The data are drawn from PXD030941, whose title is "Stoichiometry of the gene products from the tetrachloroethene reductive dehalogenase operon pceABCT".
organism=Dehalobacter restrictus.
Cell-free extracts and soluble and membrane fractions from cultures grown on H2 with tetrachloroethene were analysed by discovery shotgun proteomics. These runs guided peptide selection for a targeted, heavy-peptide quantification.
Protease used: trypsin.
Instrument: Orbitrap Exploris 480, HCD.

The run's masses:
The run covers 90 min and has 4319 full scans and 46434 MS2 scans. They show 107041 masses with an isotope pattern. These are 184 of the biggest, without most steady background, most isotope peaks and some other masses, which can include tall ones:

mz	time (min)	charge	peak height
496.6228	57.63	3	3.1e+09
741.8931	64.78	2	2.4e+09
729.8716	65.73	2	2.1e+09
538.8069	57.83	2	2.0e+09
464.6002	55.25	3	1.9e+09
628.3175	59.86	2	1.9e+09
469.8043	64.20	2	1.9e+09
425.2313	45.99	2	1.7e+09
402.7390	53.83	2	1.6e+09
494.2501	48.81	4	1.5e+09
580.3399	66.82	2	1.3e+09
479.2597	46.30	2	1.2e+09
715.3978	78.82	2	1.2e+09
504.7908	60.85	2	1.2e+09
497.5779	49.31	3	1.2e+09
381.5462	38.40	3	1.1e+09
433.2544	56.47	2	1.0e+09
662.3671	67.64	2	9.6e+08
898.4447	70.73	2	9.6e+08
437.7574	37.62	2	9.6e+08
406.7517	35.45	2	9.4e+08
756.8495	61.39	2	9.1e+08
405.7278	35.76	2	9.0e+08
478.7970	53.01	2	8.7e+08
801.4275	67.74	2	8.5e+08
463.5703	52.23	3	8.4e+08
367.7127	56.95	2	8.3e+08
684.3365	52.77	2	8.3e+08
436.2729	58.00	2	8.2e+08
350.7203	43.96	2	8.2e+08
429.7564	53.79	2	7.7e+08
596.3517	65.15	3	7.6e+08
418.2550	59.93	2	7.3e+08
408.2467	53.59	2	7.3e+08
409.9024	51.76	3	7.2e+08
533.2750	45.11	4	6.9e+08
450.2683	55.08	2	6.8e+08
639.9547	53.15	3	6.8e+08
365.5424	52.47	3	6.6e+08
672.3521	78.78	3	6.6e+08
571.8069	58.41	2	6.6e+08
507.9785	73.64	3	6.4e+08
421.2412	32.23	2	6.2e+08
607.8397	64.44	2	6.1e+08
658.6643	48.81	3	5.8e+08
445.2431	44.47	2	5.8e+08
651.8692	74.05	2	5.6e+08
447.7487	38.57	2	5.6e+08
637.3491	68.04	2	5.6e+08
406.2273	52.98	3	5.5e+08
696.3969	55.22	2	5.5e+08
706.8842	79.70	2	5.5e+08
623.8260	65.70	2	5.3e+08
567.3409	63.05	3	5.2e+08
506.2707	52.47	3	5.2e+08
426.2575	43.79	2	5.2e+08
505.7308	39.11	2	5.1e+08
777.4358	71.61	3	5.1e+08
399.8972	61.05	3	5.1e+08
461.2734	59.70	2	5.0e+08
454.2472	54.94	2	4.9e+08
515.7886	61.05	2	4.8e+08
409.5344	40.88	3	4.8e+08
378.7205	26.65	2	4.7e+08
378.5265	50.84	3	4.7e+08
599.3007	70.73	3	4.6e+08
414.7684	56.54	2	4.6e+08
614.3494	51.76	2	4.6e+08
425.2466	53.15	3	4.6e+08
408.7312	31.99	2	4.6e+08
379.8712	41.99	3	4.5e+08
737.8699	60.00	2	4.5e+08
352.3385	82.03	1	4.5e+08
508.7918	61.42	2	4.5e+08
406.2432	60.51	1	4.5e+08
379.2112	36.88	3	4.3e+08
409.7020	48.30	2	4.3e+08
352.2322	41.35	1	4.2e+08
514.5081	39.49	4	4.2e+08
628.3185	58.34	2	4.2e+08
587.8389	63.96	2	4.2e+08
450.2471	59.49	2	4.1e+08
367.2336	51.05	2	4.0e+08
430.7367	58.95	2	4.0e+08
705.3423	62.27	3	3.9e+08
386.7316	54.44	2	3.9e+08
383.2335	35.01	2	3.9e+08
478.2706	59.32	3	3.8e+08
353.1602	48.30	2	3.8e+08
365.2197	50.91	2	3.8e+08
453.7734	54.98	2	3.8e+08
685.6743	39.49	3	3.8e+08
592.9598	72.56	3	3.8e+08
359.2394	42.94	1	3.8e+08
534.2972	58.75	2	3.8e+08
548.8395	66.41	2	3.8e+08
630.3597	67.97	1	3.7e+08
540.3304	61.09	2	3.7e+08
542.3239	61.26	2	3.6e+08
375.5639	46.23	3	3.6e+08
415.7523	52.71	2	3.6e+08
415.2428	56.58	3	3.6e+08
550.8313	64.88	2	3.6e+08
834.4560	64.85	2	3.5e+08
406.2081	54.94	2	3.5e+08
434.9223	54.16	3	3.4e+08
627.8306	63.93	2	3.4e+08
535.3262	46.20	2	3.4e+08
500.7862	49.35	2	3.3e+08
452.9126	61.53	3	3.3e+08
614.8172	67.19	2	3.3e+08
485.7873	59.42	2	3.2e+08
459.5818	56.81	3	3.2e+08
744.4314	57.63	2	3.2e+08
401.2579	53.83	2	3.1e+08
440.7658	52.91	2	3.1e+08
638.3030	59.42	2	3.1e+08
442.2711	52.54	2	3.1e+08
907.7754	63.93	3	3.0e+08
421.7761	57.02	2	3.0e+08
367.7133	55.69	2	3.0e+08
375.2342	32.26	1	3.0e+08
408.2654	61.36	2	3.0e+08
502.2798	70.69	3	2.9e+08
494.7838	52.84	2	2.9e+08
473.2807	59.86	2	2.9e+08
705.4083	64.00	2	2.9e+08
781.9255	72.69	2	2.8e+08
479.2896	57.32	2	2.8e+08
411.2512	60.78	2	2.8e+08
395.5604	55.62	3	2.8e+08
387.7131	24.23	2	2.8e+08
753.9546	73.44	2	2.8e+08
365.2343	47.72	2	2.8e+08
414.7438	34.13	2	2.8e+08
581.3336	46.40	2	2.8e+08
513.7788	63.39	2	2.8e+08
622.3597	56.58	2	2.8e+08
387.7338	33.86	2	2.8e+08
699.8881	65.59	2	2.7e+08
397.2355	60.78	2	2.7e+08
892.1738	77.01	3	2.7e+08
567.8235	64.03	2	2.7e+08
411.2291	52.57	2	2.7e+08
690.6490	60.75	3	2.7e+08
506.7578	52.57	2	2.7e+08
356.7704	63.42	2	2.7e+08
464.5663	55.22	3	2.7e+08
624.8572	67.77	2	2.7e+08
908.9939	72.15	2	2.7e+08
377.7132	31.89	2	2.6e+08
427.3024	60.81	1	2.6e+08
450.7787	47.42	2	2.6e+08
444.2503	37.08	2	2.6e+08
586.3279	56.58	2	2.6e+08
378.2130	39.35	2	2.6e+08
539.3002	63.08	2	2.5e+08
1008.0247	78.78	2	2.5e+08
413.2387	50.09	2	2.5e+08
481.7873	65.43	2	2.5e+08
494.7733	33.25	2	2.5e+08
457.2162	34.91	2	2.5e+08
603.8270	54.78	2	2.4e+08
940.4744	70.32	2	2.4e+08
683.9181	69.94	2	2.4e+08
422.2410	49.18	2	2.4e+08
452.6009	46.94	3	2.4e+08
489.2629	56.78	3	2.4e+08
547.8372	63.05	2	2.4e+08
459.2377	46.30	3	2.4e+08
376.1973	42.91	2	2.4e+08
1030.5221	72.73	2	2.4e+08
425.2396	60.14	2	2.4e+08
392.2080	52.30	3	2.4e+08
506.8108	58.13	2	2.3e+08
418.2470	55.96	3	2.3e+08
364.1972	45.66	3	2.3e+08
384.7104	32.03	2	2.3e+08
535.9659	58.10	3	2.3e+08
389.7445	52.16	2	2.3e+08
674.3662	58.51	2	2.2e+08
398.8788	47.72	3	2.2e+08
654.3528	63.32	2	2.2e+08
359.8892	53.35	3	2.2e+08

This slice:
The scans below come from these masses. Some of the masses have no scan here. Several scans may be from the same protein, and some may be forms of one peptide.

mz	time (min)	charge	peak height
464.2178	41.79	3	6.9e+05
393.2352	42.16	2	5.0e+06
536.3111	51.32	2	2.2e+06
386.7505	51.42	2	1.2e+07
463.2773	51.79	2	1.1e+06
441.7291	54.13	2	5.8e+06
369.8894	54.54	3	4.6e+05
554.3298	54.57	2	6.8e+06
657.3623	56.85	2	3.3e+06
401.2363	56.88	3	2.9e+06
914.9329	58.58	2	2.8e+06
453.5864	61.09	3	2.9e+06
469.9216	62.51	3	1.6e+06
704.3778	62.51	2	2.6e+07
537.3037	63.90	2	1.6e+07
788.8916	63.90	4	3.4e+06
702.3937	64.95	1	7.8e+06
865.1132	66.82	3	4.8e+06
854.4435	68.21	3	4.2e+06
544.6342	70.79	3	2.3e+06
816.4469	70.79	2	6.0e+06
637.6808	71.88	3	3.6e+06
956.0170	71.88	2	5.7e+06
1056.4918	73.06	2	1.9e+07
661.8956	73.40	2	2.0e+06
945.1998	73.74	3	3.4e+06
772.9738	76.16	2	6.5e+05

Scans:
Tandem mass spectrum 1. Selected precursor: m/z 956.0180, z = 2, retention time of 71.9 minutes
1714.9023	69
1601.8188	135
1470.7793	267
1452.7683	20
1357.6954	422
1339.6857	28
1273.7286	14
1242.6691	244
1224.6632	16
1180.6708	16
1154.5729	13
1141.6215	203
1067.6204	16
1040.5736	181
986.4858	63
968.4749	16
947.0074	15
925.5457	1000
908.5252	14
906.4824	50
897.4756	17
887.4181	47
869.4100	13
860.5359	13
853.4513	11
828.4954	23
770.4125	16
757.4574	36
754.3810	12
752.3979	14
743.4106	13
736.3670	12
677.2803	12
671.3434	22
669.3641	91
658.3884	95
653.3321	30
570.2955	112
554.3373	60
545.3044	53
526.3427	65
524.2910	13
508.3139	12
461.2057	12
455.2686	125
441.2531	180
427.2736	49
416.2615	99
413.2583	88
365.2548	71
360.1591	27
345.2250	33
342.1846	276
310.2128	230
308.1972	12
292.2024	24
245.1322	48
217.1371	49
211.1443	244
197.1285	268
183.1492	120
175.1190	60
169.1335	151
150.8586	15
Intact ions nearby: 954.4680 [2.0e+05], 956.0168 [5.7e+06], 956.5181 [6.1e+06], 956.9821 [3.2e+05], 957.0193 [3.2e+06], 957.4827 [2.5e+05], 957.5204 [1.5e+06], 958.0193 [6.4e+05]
Matched peaks: y1+ +R 175.1190, y3+ +GL 345.2250, y4+ +A 416.2615, y5+ +E 545.3044, y6+ +L 658.3884, y7+ +V 757.4574, y8+ +A 828.4954, y9+ +P 925.5457, y10+ +D 1040.5736, y11+ +T 1141.6215, y12+ +T 1242.6691, y13+ +D 1357.6954, y14+ +L 1470.7793, y15+ +M 1601.8188, y16+ +L 1714.9023, y17++ +P 906.4824, b2+ +VP 197.1285, b3+ +L 310.2128, b4+ +M 441.2531, b5+ +L 554.3373, b6+ +D 669.3641, b7+ +T 770.4125, b9+ +TD 986.4858, b11+ +PA 1154.5729, y9-NH3+ 908.5252, y12-H2O+ 1224.6632, y13-H2O+ 1339.6857, y14-H2O+ 1452.7683, y17-H2O++ 897.4756, b3-H2O+ 292.2024, b7-H2O+ 752.3979, b8-H2O+ 853.4513, b9-H2O+ 968.4749, a2+ 169.1335, a4+ 413.2583, a5+ 526.3427, parent-H2O++ 947.0074, internal-PL-CO 183.1492, internal-PL 211.1443, internal-LM-CO 217.1371, internal-LM 245.1322, internal-PLM 342.1846, internal-MLD 360.1591, internal-PLML 455.2686, internal-MLDT 461.2057, internal-PLMLD 570.2955, internal-PLMLDT 671.3434
Sequence: VPLMLDTTDPAVLEAGLR [high]

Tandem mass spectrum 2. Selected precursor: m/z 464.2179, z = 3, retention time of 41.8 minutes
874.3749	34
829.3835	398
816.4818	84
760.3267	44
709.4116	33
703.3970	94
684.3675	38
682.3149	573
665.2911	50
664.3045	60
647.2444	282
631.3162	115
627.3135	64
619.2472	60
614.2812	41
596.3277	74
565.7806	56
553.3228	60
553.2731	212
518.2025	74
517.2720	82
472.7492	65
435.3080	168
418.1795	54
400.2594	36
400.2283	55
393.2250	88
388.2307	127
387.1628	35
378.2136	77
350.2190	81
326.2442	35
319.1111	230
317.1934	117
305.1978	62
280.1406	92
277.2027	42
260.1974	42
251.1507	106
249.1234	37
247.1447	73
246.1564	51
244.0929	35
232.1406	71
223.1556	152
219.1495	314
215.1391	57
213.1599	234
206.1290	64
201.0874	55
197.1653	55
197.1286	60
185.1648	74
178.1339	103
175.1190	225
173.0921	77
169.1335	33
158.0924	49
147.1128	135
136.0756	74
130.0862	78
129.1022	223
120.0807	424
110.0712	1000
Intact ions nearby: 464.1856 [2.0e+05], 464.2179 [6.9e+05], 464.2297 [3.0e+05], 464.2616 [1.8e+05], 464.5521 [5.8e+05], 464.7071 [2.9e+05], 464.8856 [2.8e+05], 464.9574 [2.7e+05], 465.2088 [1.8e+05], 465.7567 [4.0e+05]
Matched peaks: y1+ +R 175.1190, y2+ +A 246.1564, y3+ +A 317.1934, y4+ +A 388.2307, y5+ +E 517.2720, y6+ +N 631.3162, b3+ +DRD 387.1628, b4+ +M 518.2025, b5+ +E 647.2444, b6+ +I 760.3267, b7+ +N 874.3749, y1-NH3+ 158.0924, a5+ 619.2472
Sequence: DRDMEINEAAAR [high]

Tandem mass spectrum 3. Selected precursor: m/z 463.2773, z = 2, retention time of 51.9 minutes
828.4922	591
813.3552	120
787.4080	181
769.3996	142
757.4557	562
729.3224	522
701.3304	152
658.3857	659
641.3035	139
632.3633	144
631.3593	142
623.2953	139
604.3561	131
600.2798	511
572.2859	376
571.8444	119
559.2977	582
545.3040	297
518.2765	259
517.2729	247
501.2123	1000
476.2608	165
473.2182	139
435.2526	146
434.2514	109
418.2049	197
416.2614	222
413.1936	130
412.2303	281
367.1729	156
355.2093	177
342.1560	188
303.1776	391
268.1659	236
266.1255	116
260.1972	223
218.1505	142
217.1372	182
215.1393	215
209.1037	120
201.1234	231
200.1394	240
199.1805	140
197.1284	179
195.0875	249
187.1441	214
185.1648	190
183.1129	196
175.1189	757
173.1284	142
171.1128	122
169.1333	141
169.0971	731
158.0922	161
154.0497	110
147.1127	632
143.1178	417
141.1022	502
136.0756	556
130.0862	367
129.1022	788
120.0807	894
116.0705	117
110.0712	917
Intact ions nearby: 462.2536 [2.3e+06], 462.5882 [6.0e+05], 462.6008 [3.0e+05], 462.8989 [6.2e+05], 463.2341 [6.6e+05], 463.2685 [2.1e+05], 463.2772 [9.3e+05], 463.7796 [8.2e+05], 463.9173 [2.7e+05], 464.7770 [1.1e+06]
Against scan 1, the neutral mass is about 985.48 Da lighter. The peaks in common include scan 1's y1+, y4+, y5+, y6+, y7+ and y8+. Shifted by that mass: that scan's b11+ to 169.0971 (b2+ here).
Matched peaks: y1+ +R 175.1189, y4+ +AGL 416.2614, y5+ +E 545.3040, y6+ +L 658.3857, y7+ +V 757.4557, y8+ +A 828.4922, b2+ +PA 169.0971, b3+ +V 268.1659, y1-NH3+ 158.0922, a2+ 141.1022
Sequence: PAVLEAGLR [high]

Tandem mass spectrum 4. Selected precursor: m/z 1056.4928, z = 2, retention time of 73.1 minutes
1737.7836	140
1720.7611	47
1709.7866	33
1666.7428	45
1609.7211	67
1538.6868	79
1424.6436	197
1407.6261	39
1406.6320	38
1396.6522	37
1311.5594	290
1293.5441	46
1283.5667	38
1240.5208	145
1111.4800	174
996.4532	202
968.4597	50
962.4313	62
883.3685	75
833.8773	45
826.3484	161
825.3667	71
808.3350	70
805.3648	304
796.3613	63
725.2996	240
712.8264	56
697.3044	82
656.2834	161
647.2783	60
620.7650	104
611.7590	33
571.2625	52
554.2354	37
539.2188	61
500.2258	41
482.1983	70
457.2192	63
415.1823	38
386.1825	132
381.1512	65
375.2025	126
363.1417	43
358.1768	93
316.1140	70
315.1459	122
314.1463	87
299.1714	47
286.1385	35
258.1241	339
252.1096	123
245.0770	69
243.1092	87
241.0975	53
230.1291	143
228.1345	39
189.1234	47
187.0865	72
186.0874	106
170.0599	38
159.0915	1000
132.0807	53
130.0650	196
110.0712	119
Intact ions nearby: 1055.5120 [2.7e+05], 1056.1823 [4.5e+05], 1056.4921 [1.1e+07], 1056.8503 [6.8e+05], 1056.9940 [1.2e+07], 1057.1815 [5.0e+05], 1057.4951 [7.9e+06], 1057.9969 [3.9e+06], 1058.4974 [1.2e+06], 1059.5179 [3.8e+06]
Matched peaks: no assignments
Sequence: unidentified

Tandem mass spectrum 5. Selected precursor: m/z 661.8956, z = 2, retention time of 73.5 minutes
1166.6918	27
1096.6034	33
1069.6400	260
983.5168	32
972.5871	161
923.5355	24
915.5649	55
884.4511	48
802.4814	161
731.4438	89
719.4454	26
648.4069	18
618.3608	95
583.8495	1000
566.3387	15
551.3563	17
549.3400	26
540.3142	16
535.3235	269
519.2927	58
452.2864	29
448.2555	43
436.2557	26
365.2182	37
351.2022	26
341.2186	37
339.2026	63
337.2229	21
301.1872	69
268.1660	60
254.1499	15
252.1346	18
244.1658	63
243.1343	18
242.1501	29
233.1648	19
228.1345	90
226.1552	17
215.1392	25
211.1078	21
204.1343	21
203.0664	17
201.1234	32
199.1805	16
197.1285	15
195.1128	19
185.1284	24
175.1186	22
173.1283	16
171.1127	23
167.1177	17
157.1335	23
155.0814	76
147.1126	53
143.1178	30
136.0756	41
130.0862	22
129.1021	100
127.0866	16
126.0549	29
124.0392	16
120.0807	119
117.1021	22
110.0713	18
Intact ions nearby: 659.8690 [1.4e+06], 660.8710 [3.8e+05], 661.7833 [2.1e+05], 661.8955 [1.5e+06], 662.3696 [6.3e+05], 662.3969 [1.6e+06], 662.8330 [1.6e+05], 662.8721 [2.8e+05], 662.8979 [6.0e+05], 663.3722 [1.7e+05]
Matched peaks: y1+ +K 147.1126, y2+ +P 244.1658, y3+ +G 301.1872, y4+ +F 448.2555, y5+ +A 519.2927, y6+ +V 618.3608, y7+ +I 731.4438, y8+ +A 802.4814, y9+ +L 915.5649, y10+ +G 972.5871, y11+ +P 1069.6400, y11++ 535.3235, y12+ +P 1166.6918, y12++ 583.8495, b3+ +GVP 254.1499, b4+ +P 351.2022, y1-NH3+ 130.0862, a2+ 129.1021, a3+ 226.1552, internal-PG-CO 127.0866, internal-GL-CO 143.1178, internal-PG 155.0814, internal-LA-CO 157.1335, internal-PP-CO 167.1177, internal-GL 171.1127, internal-LA 185.1284, internal-PP 195.1128, internal-VP 197.1285, internal-GLA 242.1501, internal-PPG 252.1346, internal-PGL 268.1660, internal-PGLA 339.2026, internal-PPGL 365.2182, internal-PPGLA 436.2557, internal-PGLAI 452.2864, internal-PPGLAI 549.3400, internal-PGLAIV 551.3563, immonium F 120.0807
Sequence: GVPPGLAIVAFGPK [high]

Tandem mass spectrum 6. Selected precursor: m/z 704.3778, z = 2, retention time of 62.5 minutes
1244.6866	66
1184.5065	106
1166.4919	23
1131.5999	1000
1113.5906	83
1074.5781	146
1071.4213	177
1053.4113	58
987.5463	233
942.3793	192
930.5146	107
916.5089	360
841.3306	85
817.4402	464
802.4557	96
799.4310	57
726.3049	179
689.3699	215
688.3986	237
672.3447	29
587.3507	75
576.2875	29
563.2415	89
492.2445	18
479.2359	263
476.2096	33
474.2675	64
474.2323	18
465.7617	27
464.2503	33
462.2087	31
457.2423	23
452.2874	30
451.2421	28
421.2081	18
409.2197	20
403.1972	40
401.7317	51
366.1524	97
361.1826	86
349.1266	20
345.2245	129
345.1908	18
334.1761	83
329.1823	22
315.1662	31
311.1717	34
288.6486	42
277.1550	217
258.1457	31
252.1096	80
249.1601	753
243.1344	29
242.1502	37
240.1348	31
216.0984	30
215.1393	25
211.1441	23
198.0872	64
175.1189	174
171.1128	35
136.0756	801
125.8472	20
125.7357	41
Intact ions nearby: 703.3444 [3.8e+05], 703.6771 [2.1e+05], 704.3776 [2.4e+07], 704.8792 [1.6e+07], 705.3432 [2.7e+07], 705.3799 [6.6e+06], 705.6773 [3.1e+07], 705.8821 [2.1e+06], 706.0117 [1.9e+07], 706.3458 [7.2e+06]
Matched peaks: y1+ +R 175.1189, y3+ +GL 345.2245, y4+ +E 474.2675, y5+ +I 587.3507, y6+ +T 688.3986, y7+ +E 817.4402, y7++ 409.2197, y8+ +V 916.5089, y9+ +A 987.5463, y10+ +S 1074.5781, y11+ +G 1131.5999, y12+ +L 1244.6866, b2+ +YL 277.1550, b3+ +G 334.1761, b4+ +S 421.2081, b5+ +A 492.2445, y4-NH3+ 457.2423, y7-H2O+ 799.4310, y11-H2O+ 1113.5906, b4-H2O+ 403.1972, b5-H2O+ 474.2323, a2+ 249.1601, a5+ 464.2503, internal-LG 171.1128, internal-GSA-H2O 198.0872, internal-TI 215.1393, internal-GSA 216.0984, internal-LGS-H2O 240.1348, internal-IE 243.1344, internal-LGS 258.1457, internal-GSAV 315.1662, internal-LGSA 329.1823, immonium Y 136.0756
Sequence: YLGSAVETIEGLR [high]
Likely co-fragmented peptide: NHNIPLLQIETDYSDADR (3+, m/z 705.34): b2+ 252.1096, y3+ 361.1826, b3+ 366.1524, y4+ 476.2096, b4+ 479.2359, y5+ 563.2415, b5+ 576.2875, b6+ 689.3699, y6+ 726.3049, b7+ 802.4557, y7+ 841.3306, b8+ 930.5146, y8+ 942.3793, y9+ 1071.4213, y10+ 1184.5065

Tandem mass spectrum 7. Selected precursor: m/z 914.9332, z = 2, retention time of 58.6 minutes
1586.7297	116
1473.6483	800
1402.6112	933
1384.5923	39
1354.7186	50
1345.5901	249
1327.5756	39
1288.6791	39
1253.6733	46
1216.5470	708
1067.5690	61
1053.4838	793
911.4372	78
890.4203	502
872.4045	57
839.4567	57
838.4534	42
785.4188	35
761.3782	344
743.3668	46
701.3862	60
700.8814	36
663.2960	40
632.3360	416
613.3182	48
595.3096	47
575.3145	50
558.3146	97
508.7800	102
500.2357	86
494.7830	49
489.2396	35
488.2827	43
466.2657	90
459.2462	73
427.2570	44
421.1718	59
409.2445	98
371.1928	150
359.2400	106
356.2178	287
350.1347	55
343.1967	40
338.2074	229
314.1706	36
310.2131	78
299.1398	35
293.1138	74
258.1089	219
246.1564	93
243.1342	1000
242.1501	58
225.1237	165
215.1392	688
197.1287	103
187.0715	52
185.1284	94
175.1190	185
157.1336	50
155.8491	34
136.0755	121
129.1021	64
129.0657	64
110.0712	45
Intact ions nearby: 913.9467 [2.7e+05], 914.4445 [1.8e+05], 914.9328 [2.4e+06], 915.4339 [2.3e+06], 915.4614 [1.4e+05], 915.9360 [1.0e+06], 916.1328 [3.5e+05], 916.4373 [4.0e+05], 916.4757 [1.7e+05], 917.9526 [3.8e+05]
Matched peaks: y1+ +R 175.1190, y2+ +A 246.1564, y3+ +I 359.2400, y4+ +E 488.2827, y5+ +S 575.3145, y6+ +G 632.3360, y7+ +E 761.3782, y8+ +E 890.4203, y9+ +Y 1053.4838, y10+ +Y 1216.5470, y11+ +E 1345.5901, y12+ +G 1402.6112, y13+ +A 1473.6483, y14+ +I 1586.7297, b2+ +EL 243.1342, b3+ +I 356.2178, b4+ +A 427.2570, b6+ +GE 613.3182, y7-H2O+ 743.3668, y8-H2O+ 872.4045, y11-H2O+ 1327.5756, y12-H2O+ 1384.5923, b2-H2O+ 225.1237, b3-H2O+ 338.2074, b4-H2O+ 409.2445, b5-H2O+ 466.2657, b6-H2O+ 595.3096, a2+ 215.1392, internal-AG 129.0657, internal-IA-CO 157.1336, internal-IA 185.1284, internal-GE 187.0715, internal-IAG 242.1501, internal-AGE 258.1089, internal-EY 293.1138, internal-EIA 314.1706, internal-GEY 350.1347, internal-IAGE 371.1928, internal-AGEY 421.1718, immonium Y 136.0755
Sequence: ELIAGEYYEEGSEIAR [high]

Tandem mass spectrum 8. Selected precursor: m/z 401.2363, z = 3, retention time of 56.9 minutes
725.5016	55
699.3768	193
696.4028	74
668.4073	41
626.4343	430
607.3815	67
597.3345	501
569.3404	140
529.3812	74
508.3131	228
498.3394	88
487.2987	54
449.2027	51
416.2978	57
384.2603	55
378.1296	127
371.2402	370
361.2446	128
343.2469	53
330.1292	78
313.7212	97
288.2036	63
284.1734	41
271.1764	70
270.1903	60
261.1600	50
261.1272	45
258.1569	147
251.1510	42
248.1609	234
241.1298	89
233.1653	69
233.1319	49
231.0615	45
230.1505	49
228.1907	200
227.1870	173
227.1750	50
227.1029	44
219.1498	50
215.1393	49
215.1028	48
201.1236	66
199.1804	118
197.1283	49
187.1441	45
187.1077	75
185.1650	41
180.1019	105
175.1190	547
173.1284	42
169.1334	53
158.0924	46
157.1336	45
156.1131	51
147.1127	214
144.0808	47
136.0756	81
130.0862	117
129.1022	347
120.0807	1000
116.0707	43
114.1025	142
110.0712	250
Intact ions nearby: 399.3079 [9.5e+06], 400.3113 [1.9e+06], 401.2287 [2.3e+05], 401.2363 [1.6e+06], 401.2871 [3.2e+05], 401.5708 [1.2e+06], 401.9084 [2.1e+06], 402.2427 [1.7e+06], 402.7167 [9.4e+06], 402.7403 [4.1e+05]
Matched peaks: y1+ +K 147.1127, y3+ +IR 416.2978, y4+ +L 529.3812, y5+ +P 626.4343, y5++ 313.7212, y6+ +V 725.5016, b3+ +FDD 378.1296, y1-H2O+ 129.1022, y1-NH3+ 130.0862, internal-DDV 330.1292, immonium F 120.0807
Sequence: FDDVVPLIRK [fairly high]

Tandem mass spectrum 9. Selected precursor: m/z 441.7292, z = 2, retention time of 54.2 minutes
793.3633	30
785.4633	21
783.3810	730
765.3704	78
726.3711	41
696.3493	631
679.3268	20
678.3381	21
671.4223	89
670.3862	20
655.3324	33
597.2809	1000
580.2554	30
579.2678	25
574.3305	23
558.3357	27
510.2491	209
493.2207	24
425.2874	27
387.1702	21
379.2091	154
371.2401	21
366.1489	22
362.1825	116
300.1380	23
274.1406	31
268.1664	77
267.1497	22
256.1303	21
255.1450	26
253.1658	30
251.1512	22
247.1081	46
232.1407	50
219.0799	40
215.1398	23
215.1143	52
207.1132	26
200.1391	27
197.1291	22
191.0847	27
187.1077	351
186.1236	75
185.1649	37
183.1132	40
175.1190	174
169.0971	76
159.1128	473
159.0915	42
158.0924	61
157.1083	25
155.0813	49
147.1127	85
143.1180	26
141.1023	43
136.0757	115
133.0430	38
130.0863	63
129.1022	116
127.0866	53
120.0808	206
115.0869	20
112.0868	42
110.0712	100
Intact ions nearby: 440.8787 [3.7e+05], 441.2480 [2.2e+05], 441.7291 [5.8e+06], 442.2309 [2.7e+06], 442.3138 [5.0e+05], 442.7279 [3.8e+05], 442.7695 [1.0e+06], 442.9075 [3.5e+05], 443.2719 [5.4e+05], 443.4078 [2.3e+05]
Matched peaks: y1+ +R 175.1190, y2+ +G 232.1407, y3+ +F 379.2091, y4+ +M 510.2491, y5+ +S 597.2809, y6+ +V 696.3493, y7+ +S 783.3810, b2+ +VS 187.1077, y1-H2O+ 157.1083, y1-NH3+ 158.0924, y2-NH3+ 215.1143, y3-NH3+ 362.1825, y4-NH3+ 493.2207, y5-H2O+ 579.2678, y5-NH3+ 580.2554, y6-H2O+ 678.3381, y6-NH3+ 679.3268, y7-H2O+ 765.3704, b2-H2O+ 169.0971, b3-H2O+ 268.1664, a2+ 159.1128, internal-SM-CO 191.0847, internal-SM 219.0799, internal-SVS-H2O 256.1303, internal-SVS 274.1406, internal-SMF 366.1489, immonium R-NH3 112.0868, immonium F 120.0808
Sequence: VSVSMFGR [high]

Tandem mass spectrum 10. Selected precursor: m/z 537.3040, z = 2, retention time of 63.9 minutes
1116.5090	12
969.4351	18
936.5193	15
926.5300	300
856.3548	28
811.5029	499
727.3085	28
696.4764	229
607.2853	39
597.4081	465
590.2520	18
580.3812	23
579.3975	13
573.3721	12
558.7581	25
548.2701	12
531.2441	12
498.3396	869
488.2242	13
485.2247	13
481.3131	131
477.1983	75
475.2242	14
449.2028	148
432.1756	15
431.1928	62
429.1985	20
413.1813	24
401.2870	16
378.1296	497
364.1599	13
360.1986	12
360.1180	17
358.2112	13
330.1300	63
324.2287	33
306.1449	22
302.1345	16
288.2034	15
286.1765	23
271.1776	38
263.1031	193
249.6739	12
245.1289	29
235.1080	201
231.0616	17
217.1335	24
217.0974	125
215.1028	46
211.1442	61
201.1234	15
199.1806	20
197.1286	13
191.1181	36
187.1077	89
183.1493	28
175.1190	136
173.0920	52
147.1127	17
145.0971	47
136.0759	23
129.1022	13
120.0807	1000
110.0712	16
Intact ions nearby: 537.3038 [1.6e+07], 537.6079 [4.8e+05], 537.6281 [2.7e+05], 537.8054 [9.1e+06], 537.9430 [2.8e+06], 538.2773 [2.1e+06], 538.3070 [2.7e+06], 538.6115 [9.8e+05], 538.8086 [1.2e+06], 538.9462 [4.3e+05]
Against scan 8, the neutral mass is about 128.09 Da lighter. The peaks in common include scan 8's b3+. Shifted by that mass, divided by the ion's charge: that scan's y3+ to 288.2034 (y2+ here), y4+ to 401.2870 (y3+ here), y5+ to 498.3396 (y4+ here), y5++ to 249.6739 (y4++ here), y6+ to 597.4081 (y5+ here).
Matched peaks: y1+ +R 175.1190, y2+ +I 288.2034, y3+ +L 401.2870, y4+ +P 498.3396, y4++ 249.6739, y5+ +V 597.4081, y6+ +V 696.4764, y7+ +D 811.5029, y8+ +D 926.5300, b2+ +FD 263.1031, b3+ +D 378.1296, b4+ +V 477.1983, y2-NH3+ 271.1776, y4-NH3+ 481.3131, y5-NH3+ 580.3812, b3-H2O+ 360.1180, a2+ 235.1080, a4+ 449.2028, internal-PL-CO 183.1493, internal-DV-CO 187.1077, internal-VP 197.1286, internal-PL 211.1442, internal-DV 215.1028, internal-DD 231.0616, internal-PLI 324.2287, internal-DDV 330.1300, internal-DDVV 429.1985, immonium F 120.0807
Sequence: FDDVVPLIR [high]

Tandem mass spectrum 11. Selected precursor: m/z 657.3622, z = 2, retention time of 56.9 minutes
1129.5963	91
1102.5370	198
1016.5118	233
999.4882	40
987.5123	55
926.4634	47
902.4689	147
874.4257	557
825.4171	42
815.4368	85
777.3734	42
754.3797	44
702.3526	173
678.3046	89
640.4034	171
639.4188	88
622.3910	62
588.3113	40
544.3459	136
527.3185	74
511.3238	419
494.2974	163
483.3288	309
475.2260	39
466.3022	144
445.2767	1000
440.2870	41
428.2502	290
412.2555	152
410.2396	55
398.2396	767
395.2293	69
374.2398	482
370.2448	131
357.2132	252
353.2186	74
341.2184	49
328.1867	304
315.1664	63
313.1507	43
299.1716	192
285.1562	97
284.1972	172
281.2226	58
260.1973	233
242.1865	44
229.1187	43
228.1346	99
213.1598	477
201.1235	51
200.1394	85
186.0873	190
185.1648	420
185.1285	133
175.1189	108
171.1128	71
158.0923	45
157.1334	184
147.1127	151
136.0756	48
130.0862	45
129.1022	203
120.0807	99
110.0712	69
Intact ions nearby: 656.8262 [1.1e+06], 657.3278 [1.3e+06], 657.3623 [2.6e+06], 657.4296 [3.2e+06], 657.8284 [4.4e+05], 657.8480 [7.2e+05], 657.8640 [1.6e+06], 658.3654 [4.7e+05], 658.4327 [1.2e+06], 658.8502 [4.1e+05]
Matched peaks: y1+ +R 175.1189, y4+ +ENG 475.2260, y5+ +L 588.3113, y6+ +N 702.3526, y7+ +I 815.4368, y8+ +S 902.4689, y9+ +N 1016.5118, y10+ +I 1129.5963, b2+ +AI 185.1285, b4+ +IN 412.2555, y1-NH3+ 158.0923, y9-NH3+ 999.4882, b4-NH3+ 395.2293, a2+ 157.1334
Sequence: AIINSINLENGR [fairly high]

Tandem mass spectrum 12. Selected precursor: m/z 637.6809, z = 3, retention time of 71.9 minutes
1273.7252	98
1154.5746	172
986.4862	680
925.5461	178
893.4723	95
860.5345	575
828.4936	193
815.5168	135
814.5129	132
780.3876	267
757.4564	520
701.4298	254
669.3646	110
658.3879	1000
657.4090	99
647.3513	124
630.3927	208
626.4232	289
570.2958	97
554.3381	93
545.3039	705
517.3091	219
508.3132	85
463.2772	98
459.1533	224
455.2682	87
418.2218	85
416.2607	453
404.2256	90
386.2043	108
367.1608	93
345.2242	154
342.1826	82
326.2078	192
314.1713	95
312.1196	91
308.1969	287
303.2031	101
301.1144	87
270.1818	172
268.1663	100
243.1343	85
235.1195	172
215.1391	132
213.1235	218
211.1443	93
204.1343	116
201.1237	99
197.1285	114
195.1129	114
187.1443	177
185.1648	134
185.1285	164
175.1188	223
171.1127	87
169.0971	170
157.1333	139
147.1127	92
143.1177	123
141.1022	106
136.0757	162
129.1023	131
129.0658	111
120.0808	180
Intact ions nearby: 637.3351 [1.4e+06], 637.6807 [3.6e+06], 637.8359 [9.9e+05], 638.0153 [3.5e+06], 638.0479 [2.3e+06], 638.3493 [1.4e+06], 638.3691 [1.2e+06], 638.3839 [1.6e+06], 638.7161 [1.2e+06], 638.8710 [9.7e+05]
The same neutral mass as scan 1, in a different charge state and at about the same time. Shared peaks include scan 1's y1+, y3+, y4+, y5+, y6+, y7+, y8+ and y9+.
Matched peaks: y1+ +R 175.1188, y3+ +GL 345.2242, y4+ +A 416.2607, y5+ +E 545.3039, y6+ +L 658.3879, y7+ +V 757.4564, y8+ +A 828.4936, y9+ +P 925.5461, y9++ 463.2772, b2+ +VP 197.1285, b5+ +LML 554.3381, b6+ +D 669.3646, b9+ +TTD 986.4862, b11+ +PA 1154.5746, internal-PAV 268.1663, internal-LEA 314.1713, internal-PLM 342.1826, internal-PLML 455.2682, internal-PLMLD 570.2958
Sequence: VPLMLDTTDPAVLEAGLR [high]

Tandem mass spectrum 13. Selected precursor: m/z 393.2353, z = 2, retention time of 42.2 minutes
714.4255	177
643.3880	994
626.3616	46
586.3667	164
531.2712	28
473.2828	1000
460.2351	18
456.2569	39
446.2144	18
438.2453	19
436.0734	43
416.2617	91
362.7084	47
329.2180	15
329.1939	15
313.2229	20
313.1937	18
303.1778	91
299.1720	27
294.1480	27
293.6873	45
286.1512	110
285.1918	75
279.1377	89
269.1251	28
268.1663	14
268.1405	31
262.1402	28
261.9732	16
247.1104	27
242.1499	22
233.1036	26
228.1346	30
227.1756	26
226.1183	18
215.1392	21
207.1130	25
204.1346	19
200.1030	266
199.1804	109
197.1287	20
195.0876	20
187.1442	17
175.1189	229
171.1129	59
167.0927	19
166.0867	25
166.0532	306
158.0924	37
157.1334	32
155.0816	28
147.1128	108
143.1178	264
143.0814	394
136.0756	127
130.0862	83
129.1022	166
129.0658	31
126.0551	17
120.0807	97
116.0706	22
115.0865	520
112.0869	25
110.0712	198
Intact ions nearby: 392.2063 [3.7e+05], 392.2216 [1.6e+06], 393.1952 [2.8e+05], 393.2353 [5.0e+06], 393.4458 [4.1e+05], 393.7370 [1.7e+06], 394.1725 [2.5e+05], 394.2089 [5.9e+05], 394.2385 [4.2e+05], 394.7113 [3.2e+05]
Matched peaks: y1+ +R 175.1189, y2+ +Q 303.1778, y3+ +I 416.2617, y4+ +G 473.2828, y5+ +L 586.3667, y5++ 293.6873, y6+ +G 643.3880, y7+ +A 714.4255, b2+ +AA 143.0814, b3+ +G 200.1030, y1-NH3+ 158.0924, y2-NH3+ 286.1512, y4-NH3+ 456.2569, y6-NH3+ 626.3616, a2+ 115.0865, internal-AG 129.0658, internal-GL-CO 143.1178, internal-GL 171.1129, internal-GLG 228.1346, internal-IQ 242.1499, internal-GIQ 299.1720, immonium R-NH3 112.0869
Sequence: AAGLGIQR [high]

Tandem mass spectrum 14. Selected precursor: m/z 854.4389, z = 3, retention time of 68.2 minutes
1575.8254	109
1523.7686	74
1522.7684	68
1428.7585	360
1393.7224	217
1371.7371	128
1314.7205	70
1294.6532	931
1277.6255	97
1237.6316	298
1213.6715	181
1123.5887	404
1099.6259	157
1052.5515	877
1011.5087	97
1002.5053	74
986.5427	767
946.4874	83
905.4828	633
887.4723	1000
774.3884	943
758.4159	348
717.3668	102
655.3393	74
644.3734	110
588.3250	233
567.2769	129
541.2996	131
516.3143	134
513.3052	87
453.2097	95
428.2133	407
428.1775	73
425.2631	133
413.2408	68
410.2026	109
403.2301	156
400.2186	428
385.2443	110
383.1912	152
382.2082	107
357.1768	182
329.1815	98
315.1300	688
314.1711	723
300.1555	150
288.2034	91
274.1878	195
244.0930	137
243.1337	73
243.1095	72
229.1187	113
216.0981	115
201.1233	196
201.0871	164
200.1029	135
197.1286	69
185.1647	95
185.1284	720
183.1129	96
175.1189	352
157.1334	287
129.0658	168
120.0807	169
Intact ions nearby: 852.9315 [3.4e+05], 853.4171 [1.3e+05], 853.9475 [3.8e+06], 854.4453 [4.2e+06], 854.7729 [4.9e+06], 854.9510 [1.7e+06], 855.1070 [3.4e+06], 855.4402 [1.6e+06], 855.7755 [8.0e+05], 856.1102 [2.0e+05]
Matched peaks: y1+ +R 175.1189, y2+ +L 288.2034, y3+ +H 425.2631, y4+ +Y 588.3250, y5+ +E 717.3668, y6+ +G 774.3884, y7+ +L 887.4723, y8+ +V 986.5427, y9+ +I 1099.6259, y10+ +N 1213.6715, y11+ +T 1314.7205, y12+ +G 1371.7371, y13+ +G 1428.7585, y14+ +F 1575.8254, y17++ +TNT 946.4874, b2+ +AG 129.0658, b3+ +A 200.1029, b4+ +D 315.1300, b5+ +I 428.2133, b6+ +I 541.2996, b5-H2O+ 410.2026, a5+ 400.2186, a6+ 513.3052, internal-DI-CO 201.1233, internal-TN 216.0981, internal-DI 229.1187, internal-IE 243.1337, internal-GAD 244.0930, internal-ADI 300.1555, internal-TNI 329.1815, internal-GADI 357.1768, immonium F 120.0807
Sequence: AGADIIETNTFGGTNIVLGEYHLR [high]
Likely co-fragmented peptide: IAEVGNAFFNQLEVR (2+, m/z 853.95): b2+ 185.1284, y2+ 274.1878, b3+ 314.1711, y3+ 403.2301, b4+ 413.2408, y4+ 516.3143, y5+ 644.3734, b7+ 655.3393, y6+ 758.4159, y7+ 905.4828, y8+ 1052.5515, y9+ 1123.5887, y10+ 1237.6316, y11+ 1294.6532, y12+ 1393.7224, y13+ 1522.7684

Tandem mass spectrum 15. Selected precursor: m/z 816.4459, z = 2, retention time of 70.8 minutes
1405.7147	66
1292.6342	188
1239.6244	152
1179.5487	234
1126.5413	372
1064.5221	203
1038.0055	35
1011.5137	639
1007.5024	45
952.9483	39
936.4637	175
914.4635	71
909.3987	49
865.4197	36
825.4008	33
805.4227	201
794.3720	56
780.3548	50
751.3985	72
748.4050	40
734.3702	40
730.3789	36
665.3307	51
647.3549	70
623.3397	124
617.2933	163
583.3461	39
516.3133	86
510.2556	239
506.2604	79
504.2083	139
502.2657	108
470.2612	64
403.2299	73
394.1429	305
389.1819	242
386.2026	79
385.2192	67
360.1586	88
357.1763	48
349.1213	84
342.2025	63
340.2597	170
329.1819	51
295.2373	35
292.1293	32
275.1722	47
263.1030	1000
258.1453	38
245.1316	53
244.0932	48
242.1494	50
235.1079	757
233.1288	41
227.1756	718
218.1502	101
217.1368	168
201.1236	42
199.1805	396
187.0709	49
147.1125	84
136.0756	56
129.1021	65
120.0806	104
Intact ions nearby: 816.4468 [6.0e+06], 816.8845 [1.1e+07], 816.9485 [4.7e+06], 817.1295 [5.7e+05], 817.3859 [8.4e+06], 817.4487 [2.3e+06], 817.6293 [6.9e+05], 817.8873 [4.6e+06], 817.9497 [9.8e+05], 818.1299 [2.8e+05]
Matched peaks: y1+ +K 147.1125, y2+ +Q 275.1722, y3+ +Q 403.2299, y4+ +L 516.3133, y5+ +M 647.3549, y6+ +T 748.4050, y7+ +G 805.4227, y8+ +M 936.4637, y9+ +A 1007.5024, y10+ +G 1064.5221, y11+ +D 1179.5487, y12+ +L 1292.6342, y13+ +I 1405.7147, b2+ +IL 227.1756, b3+ +I 340.2597, y1-H2O+ 129.1021, y2-NH3+ 258.1453, y3-H2O+ 385.2192, y3-NH3+ 386.2026, y14-NH3++ 751.3985, a2+ 199.1805, internal-DGA 244.0932, internal-ILD 342.2025, internal-LDGA 357.1763
Sequence: ILILDGAMGTMLQQK [high]

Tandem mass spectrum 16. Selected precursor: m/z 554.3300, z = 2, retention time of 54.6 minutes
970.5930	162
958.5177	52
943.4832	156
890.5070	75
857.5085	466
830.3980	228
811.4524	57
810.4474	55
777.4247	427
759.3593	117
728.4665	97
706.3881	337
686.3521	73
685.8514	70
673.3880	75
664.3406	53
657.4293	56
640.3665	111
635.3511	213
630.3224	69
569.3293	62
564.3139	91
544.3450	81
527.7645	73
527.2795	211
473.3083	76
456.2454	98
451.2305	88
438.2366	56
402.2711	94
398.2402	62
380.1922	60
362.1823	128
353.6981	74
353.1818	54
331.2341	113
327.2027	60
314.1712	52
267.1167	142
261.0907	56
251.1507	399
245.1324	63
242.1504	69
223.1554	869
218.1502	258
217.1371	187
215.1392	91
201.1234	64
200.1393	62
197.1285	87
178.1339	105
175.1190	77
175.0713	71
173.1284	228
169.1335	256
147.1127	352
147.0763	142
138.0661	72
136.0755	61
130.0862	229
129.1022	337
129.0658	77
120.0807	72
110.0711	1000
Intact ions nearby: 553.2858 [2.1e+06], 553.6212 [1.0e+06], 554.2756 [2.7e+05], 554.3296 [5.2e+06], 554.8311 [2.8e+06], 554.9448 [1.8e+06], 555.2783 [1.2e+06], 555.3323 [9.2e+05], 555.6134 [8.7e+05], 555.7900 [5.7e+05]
Matched peaks: y1+ +K 147.1127, y2+ +A 218.1502, y3+ +L 331.2341, y4+ +A 402.2711, y5+ +A 473.3083, y6+ +A 544.3450, y7+ +L 657.4293, y8+ +A 728.4665, y9+ +E 857.5085, y10+ +I 970.5930, b2+ +HI 251.1507, b3+ +E 380.1922, b4+ +A 451.2305, b5+ +L 564.3139, b6+ +A 635.3511, b7+ +A 706.3881, b7++ 353.6981, b8+ +A 777.4247, b9+ +L 890.5070, y1-H2O+ 129.1022, y1-NH3+ 130.0862, y2-H2O+ 200.1393, y2-NH3+ 201.1234, b3-H2O+ 362.1823, a2+ 223.1554, internal-IEA 314.1712, internal-ALAA 327.2027, immonium H 110.0711
Sequence: HIEALAAALAK [high]

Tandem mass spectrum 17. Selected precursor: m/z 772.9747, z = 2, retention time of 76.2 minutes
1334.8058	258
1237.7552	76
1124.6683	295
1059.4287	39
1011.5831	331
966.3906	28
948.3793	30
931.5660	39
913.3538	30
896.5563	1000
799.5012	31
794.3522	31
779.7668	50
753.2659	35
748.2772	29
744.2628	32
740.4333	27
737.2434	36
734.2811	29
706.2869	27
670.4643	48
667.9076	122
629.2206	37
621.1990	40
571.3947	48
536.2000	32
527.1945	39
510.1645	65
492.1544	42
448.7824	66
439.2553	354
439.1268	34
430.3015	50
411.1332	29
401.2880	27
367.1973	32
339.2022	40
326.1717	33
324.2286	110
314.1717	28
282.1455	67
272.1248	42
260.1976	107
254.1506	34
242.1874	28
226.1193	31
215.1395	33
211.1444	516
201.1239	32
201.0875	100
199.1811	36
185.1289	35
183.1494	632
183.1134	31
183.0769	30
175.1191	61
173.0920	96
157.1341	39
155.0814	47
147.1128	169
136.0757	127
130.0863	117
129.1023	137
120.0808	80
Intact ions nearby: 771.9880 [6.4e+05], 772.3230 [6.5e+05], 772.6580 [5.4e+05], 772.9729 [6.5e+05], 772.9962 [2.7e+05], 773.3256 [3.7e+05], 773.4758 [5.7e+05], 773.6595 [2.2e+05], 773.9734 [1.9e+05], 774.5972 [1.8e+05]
Matched peaks: y1+ +R 175.1191, y3+ +IL 401.2880, y5+ +AV 571.3947, y6+ +V 670.4643, y7+ +E 799.5012, y8+ +P 896.5563, y8++ 448.7824, y9+ +D 1011.5831, y10+ +L 1124.6683, y11+ +L 1237.7552, y12+ +P 1334.8058, y12++ 667.9076, b2+ +PI 211.1444, a2+ 183.1494, internal-IPL 324.2286, internal-LDP 326.1717, internal-PLLD 439.2553
Sequence: PIPLLDPEVAVILR [high]

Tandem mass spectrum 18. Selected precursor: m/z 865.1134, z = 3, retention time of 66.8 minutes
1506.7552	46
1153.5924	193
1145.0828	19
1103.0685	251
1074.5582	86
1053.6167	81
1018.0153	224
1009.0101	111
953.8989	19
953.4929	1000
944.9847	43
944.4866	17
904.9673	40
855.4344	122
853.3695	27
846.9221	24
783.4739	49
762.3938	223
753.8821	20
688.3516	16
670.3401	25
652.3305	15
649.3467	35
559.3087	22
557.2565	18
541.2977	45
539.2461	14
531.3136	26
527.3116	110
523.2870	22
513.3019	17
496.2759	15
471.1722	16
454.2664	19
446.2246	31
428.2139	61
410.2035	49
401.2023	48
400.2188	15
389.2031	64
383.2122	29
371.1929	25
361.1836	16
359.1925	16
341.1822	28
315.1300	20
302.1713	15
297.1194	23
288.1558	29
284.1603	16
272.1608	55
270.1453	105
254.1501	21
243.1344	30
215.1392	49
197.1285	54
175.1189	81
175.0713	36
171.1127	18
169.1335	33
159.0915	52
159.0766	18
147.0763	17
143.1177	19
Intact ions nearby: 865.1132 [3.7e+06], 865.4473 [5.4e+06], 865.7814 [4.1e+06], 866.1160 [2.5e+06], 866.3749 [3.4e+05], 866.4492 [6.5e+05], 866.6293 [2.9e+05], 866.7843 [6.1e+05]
Matched peaks: y1+ +R 175.1189, y3+ +GE 361.1836, y7+ 783.4739, y9+ +NR 1053.6167, y9++ 527.3116, y11++ +ED 649.3467, y13++ +PE 762.3938, y14++ +W 855.4344, y15++ +V 904.9673, y16++ +P 953.4929, y17++ +E 1018.0153, y18++ +L 1074.5582, y19++ +G 1103.0685, y20++ +T 1153.5924, b2+ +SS 175.0713, b3+ +I 288.1558, b4+ +T 389.2031, b5+ +G 446.2246, b6+ +L 559.3087, b7+ +E 688.3516, y13-NH3+ 1506.7552, y13-NH3++ 753.8821, y14-NH3++ 846.9221, y16-H2O++ 944.4866, y16-NH3++ 944.9847, y17-H2O++ 1009.0101, y20-NH3++ 1145.0828, b3-H2O+ 270.1453, b4-H2O+ 371.1929, b5-H2O+ 428.2139, b6-H2O+ 541.2977, b7-H2O+ 670.3401, a2+ 147.0763, a6+ 531.3136, internal-GL-CO 143.1177, internal-TG 159.0766, internal-PV-CO 169.1335, internal-GL 171.1127, internal-PV 197.1285, internal-IT 215.1392, internal-LE 243.1344, internal-ITG-H2O 254.1501, internal-ITG 272.1608, internal-SIT-H2O 284.1603, internal-SIT 302.1713, internal-SITG 359.1925, internal-TGLE 401.2023, internal-PEED 471.1722, immonium W 159.0915
Sequence: SSITGLEPVWPEEDNRPLLVGER [high]

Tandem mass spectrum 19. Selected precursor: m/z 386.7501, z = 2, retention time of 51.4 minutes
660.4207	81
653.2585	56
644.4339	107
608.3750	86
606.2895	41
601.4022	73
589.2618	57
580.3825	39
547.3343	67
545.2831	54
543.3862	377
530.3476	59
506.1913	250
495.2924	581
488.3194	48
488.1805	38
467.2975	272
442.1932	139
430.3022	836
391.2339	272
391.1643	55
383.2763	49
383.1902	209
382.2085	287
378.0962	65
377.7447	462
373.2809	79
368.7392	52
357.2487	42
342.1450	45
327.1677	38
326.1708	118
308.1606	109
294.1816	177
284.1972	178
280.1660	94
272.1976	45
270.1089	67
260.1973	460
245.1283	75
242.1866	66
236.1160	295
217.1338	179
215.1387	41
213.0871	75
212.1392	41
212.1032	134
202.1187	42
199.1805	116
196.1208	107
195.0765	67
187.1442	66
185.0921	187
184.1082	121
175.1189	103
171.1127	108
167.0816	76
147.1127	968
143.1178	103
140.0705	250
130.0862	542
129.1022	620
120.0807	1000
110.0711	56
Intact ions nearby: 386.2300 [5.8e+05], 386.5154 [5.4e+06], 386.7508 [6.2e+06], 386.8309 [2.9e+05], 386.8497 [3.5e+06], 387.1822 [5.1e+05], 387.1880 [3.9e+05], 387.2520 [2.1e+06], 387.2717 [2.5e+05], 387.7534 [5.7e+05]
Matched peaks: y1+ +K 147.1127, y2+ +I 260.1973, y3+ +L 373.2809, y4+ +G 430.3022, y5+ +L 543.3862, y5++ 272.1976, y6+ +T 644.4339, y1-H2O+ 129.1022, y1-NH3+ 130.0862, y2-H2O+ 242.1866, b2-H2O+ 212.1032, b2-NH3+ 213.0871, b3-NH3+ 326.1708, b4-H2O+ 382.2085, b4-NH3+ 383.1902, b5-H2O+ 495.2924, b6-H2O+ 608.3750, a2+ 202.1187, parent-H2O++ 377.7447, internal-LG-CO 143.1178, internal-LG 171.1127, internal-TL-CO 187.1442, internal-TL 215.1387, internal-LGL 284.1972
Sequence: QTLGLIK [high]

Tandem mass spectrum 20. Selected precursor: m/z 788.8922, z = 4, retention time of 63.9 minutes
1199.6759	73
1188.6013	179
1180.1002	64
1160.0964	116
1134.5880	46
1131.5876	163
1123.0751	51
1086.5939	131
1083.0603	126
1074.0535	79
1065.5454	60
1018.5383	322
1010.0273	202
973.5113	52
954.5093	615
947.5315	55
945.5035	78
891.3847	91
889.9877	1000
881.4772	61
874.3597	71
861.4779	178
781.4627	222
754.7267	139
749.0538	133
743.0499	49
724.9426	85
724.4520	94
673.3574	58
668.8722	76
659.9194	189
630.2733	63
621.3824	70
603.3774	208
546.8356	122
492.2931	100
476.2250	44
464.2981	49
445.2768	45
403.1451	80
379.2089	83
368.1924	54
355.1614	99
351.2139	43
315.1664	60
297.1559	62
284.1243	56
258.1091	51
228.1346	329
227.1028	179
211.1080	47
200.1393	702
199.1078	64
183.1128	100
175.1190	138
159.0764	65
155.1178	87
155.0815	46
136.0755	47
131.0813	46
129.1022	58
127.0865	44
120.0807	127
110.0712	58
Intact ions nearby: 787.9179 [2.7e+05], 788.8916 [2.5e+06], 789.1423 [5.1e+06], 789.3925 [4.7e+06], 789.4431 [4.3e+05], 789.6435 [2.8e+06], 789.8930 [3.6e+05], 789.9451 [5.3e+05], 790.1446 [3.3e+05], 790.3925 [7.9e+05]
Matched peaks: y1+ +R 175.1190, y5+ 621.3824, y9++ 546.8356, y10++ +L 603.3774, y11++ +I 659.9194, y13++ +NE 781.4627, y14++ +C[Carbamidomethyl] 861.4779, y15++ +G 889.9877, y16++ +E 954.5093, y17++ +Q 1018.5383, y18++ +E 1083.0603, y19++ +P 1131.5876, y19+++ 754.7267, y20++ +G 1160.0964, y21++ +G 1188.6013, b2+ +NL 228.1346, b3+ +S 315.1664, b6+ +AED 630.2733, b9+ +FGG 891.3847, y15-NH3++ 881.4772, y16-H2O++ 945.5035, y17-NH3++ 1010.0273, y18-H2O++ 1074.0535, y19-NH3++ 1123.0751, y21-NH3++ 1180.1002, b2-NH3+ 211.1080, b3-H2O+ 297.1559, b4-H2O+ 368.1924, b9-NH3+ 874.3597, a2+ 200.1393, internal-GP-CO 127.0865, internal-SA-CO 131.0813, internal-GP 155.0815, internal-SA 159.0764, internal-PE-CO 199.1078, internal-PE 227.1028, internal-EQ 258.1091, internal-GPE 284.1243, internal-PEQ 355.1614, internal-SAED 403.1451, immonium H 110.0712, immonium F 120.0807
Sequence: NLSAEDFGGPEQEGC[Carbamidomethyl]NEILTLTRPHIVR [high]
Likely co-fragmented peptide: LGAHIINDIWGLQK (2+, m/z 789.44): b4+ 379.2089, y4+ 445.2768, b5+ 492.2931, b9+ 947.5315, y8+ 973.5113, y9+ 1086.5939, y10+ 1199.6759

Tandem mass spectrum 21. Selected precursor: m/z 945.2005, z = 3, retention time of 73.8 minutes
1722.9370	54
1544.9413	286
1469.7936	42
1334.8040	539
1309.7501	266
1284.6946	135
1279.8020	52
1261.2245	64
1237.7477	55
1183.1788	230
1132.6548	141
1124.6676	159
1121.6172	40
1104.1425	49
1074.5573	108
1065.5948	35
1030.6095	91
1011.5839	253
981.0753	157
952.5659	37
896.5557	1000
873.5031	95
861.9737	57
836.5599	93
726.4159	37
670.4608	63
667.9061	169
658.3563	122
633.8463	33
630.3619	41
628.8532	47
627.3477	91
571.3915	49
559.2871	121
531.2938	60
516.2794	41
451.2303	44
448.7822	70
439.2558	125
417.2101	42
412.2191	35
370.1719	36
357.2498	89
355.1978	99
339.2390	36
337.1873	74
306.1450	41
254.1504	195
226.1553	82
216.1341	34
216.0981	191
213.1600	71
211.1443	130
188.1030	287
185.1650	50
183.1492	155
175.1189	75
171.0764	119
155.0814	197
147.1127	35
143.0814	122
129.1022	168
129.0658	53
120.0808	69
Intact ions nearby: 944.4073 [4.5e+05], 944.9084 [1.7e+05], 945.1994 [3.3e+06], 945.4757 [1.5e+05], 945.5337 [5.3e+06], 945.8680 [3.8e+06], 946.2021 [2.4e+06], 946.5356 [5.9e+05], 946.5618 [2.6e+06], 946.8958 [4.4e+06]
Against scan 17, this peptide measures about 1288.64 Da heavier. The peaks in common include scan 17's y6+, y8+, y8++, y9+, y10+, y11+, y12+ and y12++.
Matched peaks: y1+ +R 175.1189, y5+ 571.3915, y6+ +V 670.4608, y8+ +PE 896.5557, y8++ 448.7822, y9+ +D 1011.5839, y10+ +L 1124.6676, y11+ +L 1237.7477, y12+ +P 1334.8040, y12++ 667.9061, y14+ +PI 1544.9413, y18++ 952.5659, y19++ +G 981.0753, y20++ +V 1030.6095, y21++ +F 1104.1425, y22++ +G 1132.6548, y23++ +T 1183.1788, y25++ +GV 1261.2245, y26++ +P 1309.7501, y26+++ 873.5031, b2+ +NT 216.0981, b4+ +PG 370.1719, b5-H2O+ 451.2303, a2+ 188.1030, internal-PG 155.0814, internal-PI-CO 183.1492, internal-VI-CO 185.1650, internal-PI 211.1443, internal-VI 213.1600, internal-SK 216.1341, internal-KP 226.1553, internal-PGV 254.1504, internal-TGF 306.1450, internal-KPI 339.2390, internal-TPGV 355.1978, internal-PGVTG 412.2191, internal-PLLD 439.2558, internal-PGVTGF 559.2871, immonium F 120.0808
Sequence: NTPGVTGFVGSGSKPIPLLDPEVAVILR [high]

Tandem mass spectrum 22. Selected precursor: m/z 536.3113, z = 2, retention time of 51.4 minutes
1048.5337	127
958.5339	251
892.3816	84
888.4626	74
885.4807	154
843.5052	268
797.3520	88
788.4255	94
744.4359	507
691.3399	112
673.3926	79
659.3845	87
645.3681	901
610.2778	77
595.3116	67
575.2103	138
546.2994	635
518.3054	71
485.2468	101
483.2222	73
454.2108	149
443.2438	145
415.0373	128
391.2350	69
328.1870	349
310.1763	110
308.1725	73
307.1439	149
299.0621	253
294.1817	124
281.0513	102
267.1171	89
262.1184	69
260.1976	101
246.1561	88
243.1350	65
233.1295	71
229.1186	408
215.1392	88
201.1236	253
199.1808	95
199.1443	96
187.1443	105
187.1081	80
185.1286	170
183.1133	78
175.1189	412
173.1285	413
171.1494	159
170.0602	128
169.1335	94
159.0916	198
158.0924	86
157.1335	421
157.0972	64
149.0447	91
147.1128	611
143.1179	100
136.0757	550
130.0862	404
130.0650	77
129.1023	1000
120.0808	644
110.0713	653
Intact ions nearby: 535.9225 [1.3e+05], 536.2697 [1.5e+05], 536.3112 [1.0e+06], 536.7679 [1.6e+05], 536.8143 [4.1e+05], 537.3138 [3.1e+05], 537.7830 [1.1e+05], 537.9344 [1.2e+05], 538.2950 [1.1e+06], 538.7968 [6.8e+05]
Matched peaks: y1+ +R 175.1189, y5+ 546.2994, y6+ +V 645.3681, y7+ +V 744.4359, y8+ +V 843.5052, y9+ +D 958.5339, b2+ +ID 229.1186, b3+ +V 328.1870, y1-NH3+ 158.0924, b3-H2O+ 310.1763, a2+ 201.1236
Sequence: IDVVVGQSVR [high]

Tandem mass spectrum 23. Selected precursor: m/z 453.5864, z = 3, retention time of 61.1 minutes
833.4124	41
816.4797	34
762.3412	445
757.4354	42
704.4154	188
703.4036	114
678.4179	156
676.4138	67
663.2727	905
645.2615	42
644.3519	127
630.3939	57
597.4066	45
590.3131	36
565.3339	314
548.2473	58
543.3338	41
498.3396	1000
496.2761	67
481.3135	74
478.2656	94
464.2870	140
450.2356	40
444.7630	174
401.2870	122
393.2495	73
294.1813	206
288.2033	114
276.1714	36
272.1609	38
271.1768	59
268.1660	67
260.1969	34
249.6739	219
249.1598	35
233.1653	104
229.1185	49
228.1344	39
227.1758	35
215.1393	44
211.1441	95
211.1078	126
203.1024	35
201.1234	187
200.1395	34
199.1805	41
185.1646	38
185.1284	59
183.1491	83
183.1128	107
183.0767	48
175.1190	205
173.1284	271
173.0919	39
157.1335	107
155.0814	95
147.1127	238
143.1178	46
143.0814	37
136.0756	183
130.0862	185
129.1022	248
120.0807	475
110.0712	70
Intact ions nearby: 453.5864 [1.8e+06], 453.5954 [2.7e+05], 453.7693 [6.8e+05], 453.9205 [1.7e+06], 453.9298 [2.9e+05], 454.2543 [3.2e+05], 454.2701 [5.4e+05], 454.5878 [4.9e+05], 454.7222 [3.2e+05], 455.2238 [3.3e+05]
Compared with scan 10, the neutral mass is about 285.14 Da heavier. Shared peaks include scan 10's y1+, y2+, y3+, y4+, y4++ and y5+. Shifted by that mass: that scan's b2+ to 548.2473 (b4+ here), b3+ to 663.2727 (b5+ here), b4+ to 762.3412 (b6+ here).
Matched peaks: y1+ +R 175.1190, y2+ +I 288.2033, y3+ +L 401.2870, y4+ +P 498.3396, y4++ 249.6739, y5+ +V 597.4066, b4+ 548.2473, b5+ +D 663.2727, b6+ +V 762.3412, y2-NH3+ 271.1768, y4-NH3+ 481.3135, b5-H2O+ 645.2615, internal-PL-CO 183.1491, internal-LI-CO 199.1805, internal-PL 211.1441, internal-LI 227.1758, immonium F 120.0807
Sequence: ERFDDVVPLIR [high]

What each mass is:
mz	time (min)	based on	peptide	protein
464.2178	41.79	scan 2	DRDMEINEAAAR	metH
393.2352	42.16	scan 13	AAGLGIQR	metH
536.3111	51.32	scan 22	IDVVVGQSVR	nusG
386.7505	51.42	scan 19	QTLGLIK	metH
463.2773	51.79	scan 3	PAVLEAGLR	metH
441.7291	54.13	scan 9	VSVSMFGR	nusG
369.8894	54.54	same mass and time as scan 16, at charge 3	HIEALAAALAK	metH
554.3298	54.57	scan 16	HIEALAAALAK	metH
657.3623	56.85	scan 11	AIINSINLENGR	metH
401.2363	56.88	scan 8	FDDVVPLIRK	metH
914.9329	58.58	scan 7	ELIAGEYYEEGSEIAR	metH
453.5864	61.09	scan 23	ERFDDVVPLIR	metH
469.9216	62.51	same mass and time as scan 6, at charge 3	YLGSAVETIEGLR	metH
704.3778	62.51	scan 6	YLGSAVETIEGLR	metH
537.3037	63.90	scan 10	FDDVVPLIR	metH
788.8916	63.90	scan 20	NLSAEDFGGPEQEGC[Carbamidomethyl]NEILTLTRPHIVR	metH
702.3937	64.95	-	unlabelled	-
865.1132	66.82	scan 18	SSITGLEPVWPEEDNRPLLVGER	metH
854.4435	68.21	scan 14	AGADIIETNTFGGTNIVLGEYHLR	metH
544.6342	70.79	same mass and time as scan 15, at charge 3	ILILDGAMGTMLQQK	metH
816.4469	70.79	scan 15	ILILDGAMGTMLQQK	metH
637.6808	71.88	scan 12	VPLMLDTTDPAVLEAGLR	metH
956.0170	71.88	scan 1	VPLMLDTTDPAVLEAGLR	metH
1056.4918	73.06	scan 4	unlabelled	-
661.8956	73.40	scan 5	GVPPGLAIVAFGPK	-
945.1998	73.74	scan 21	NTPGVTGFVGSGSKPIPLLDPEVAVILR	nusG
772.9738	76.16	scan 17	PIPLLDPEVAVILR	nusG

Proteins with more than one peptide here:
- Scans 1, 2, 3, 6, 7, 8, 10, 11, 12, 13, 14, 15, 16, 18, 19, 20 and 23: 16 peptides of Methionine synthase (metH, A0A857DLU9). These scans cover residues 21-63, 72-107, 154-160, 179-186, 304-314, 326-348, 359-374, 412-429, 435-458 and 518-530 of its 1176 residues.
- Scans 9, 17, 21 and 22: 4 peptides of Transcription termination/antitermination protein NusG (nusG, A0A857DFZ7). These scans cover residues 81-108, 119-128 and 153-160 of its 175 residues.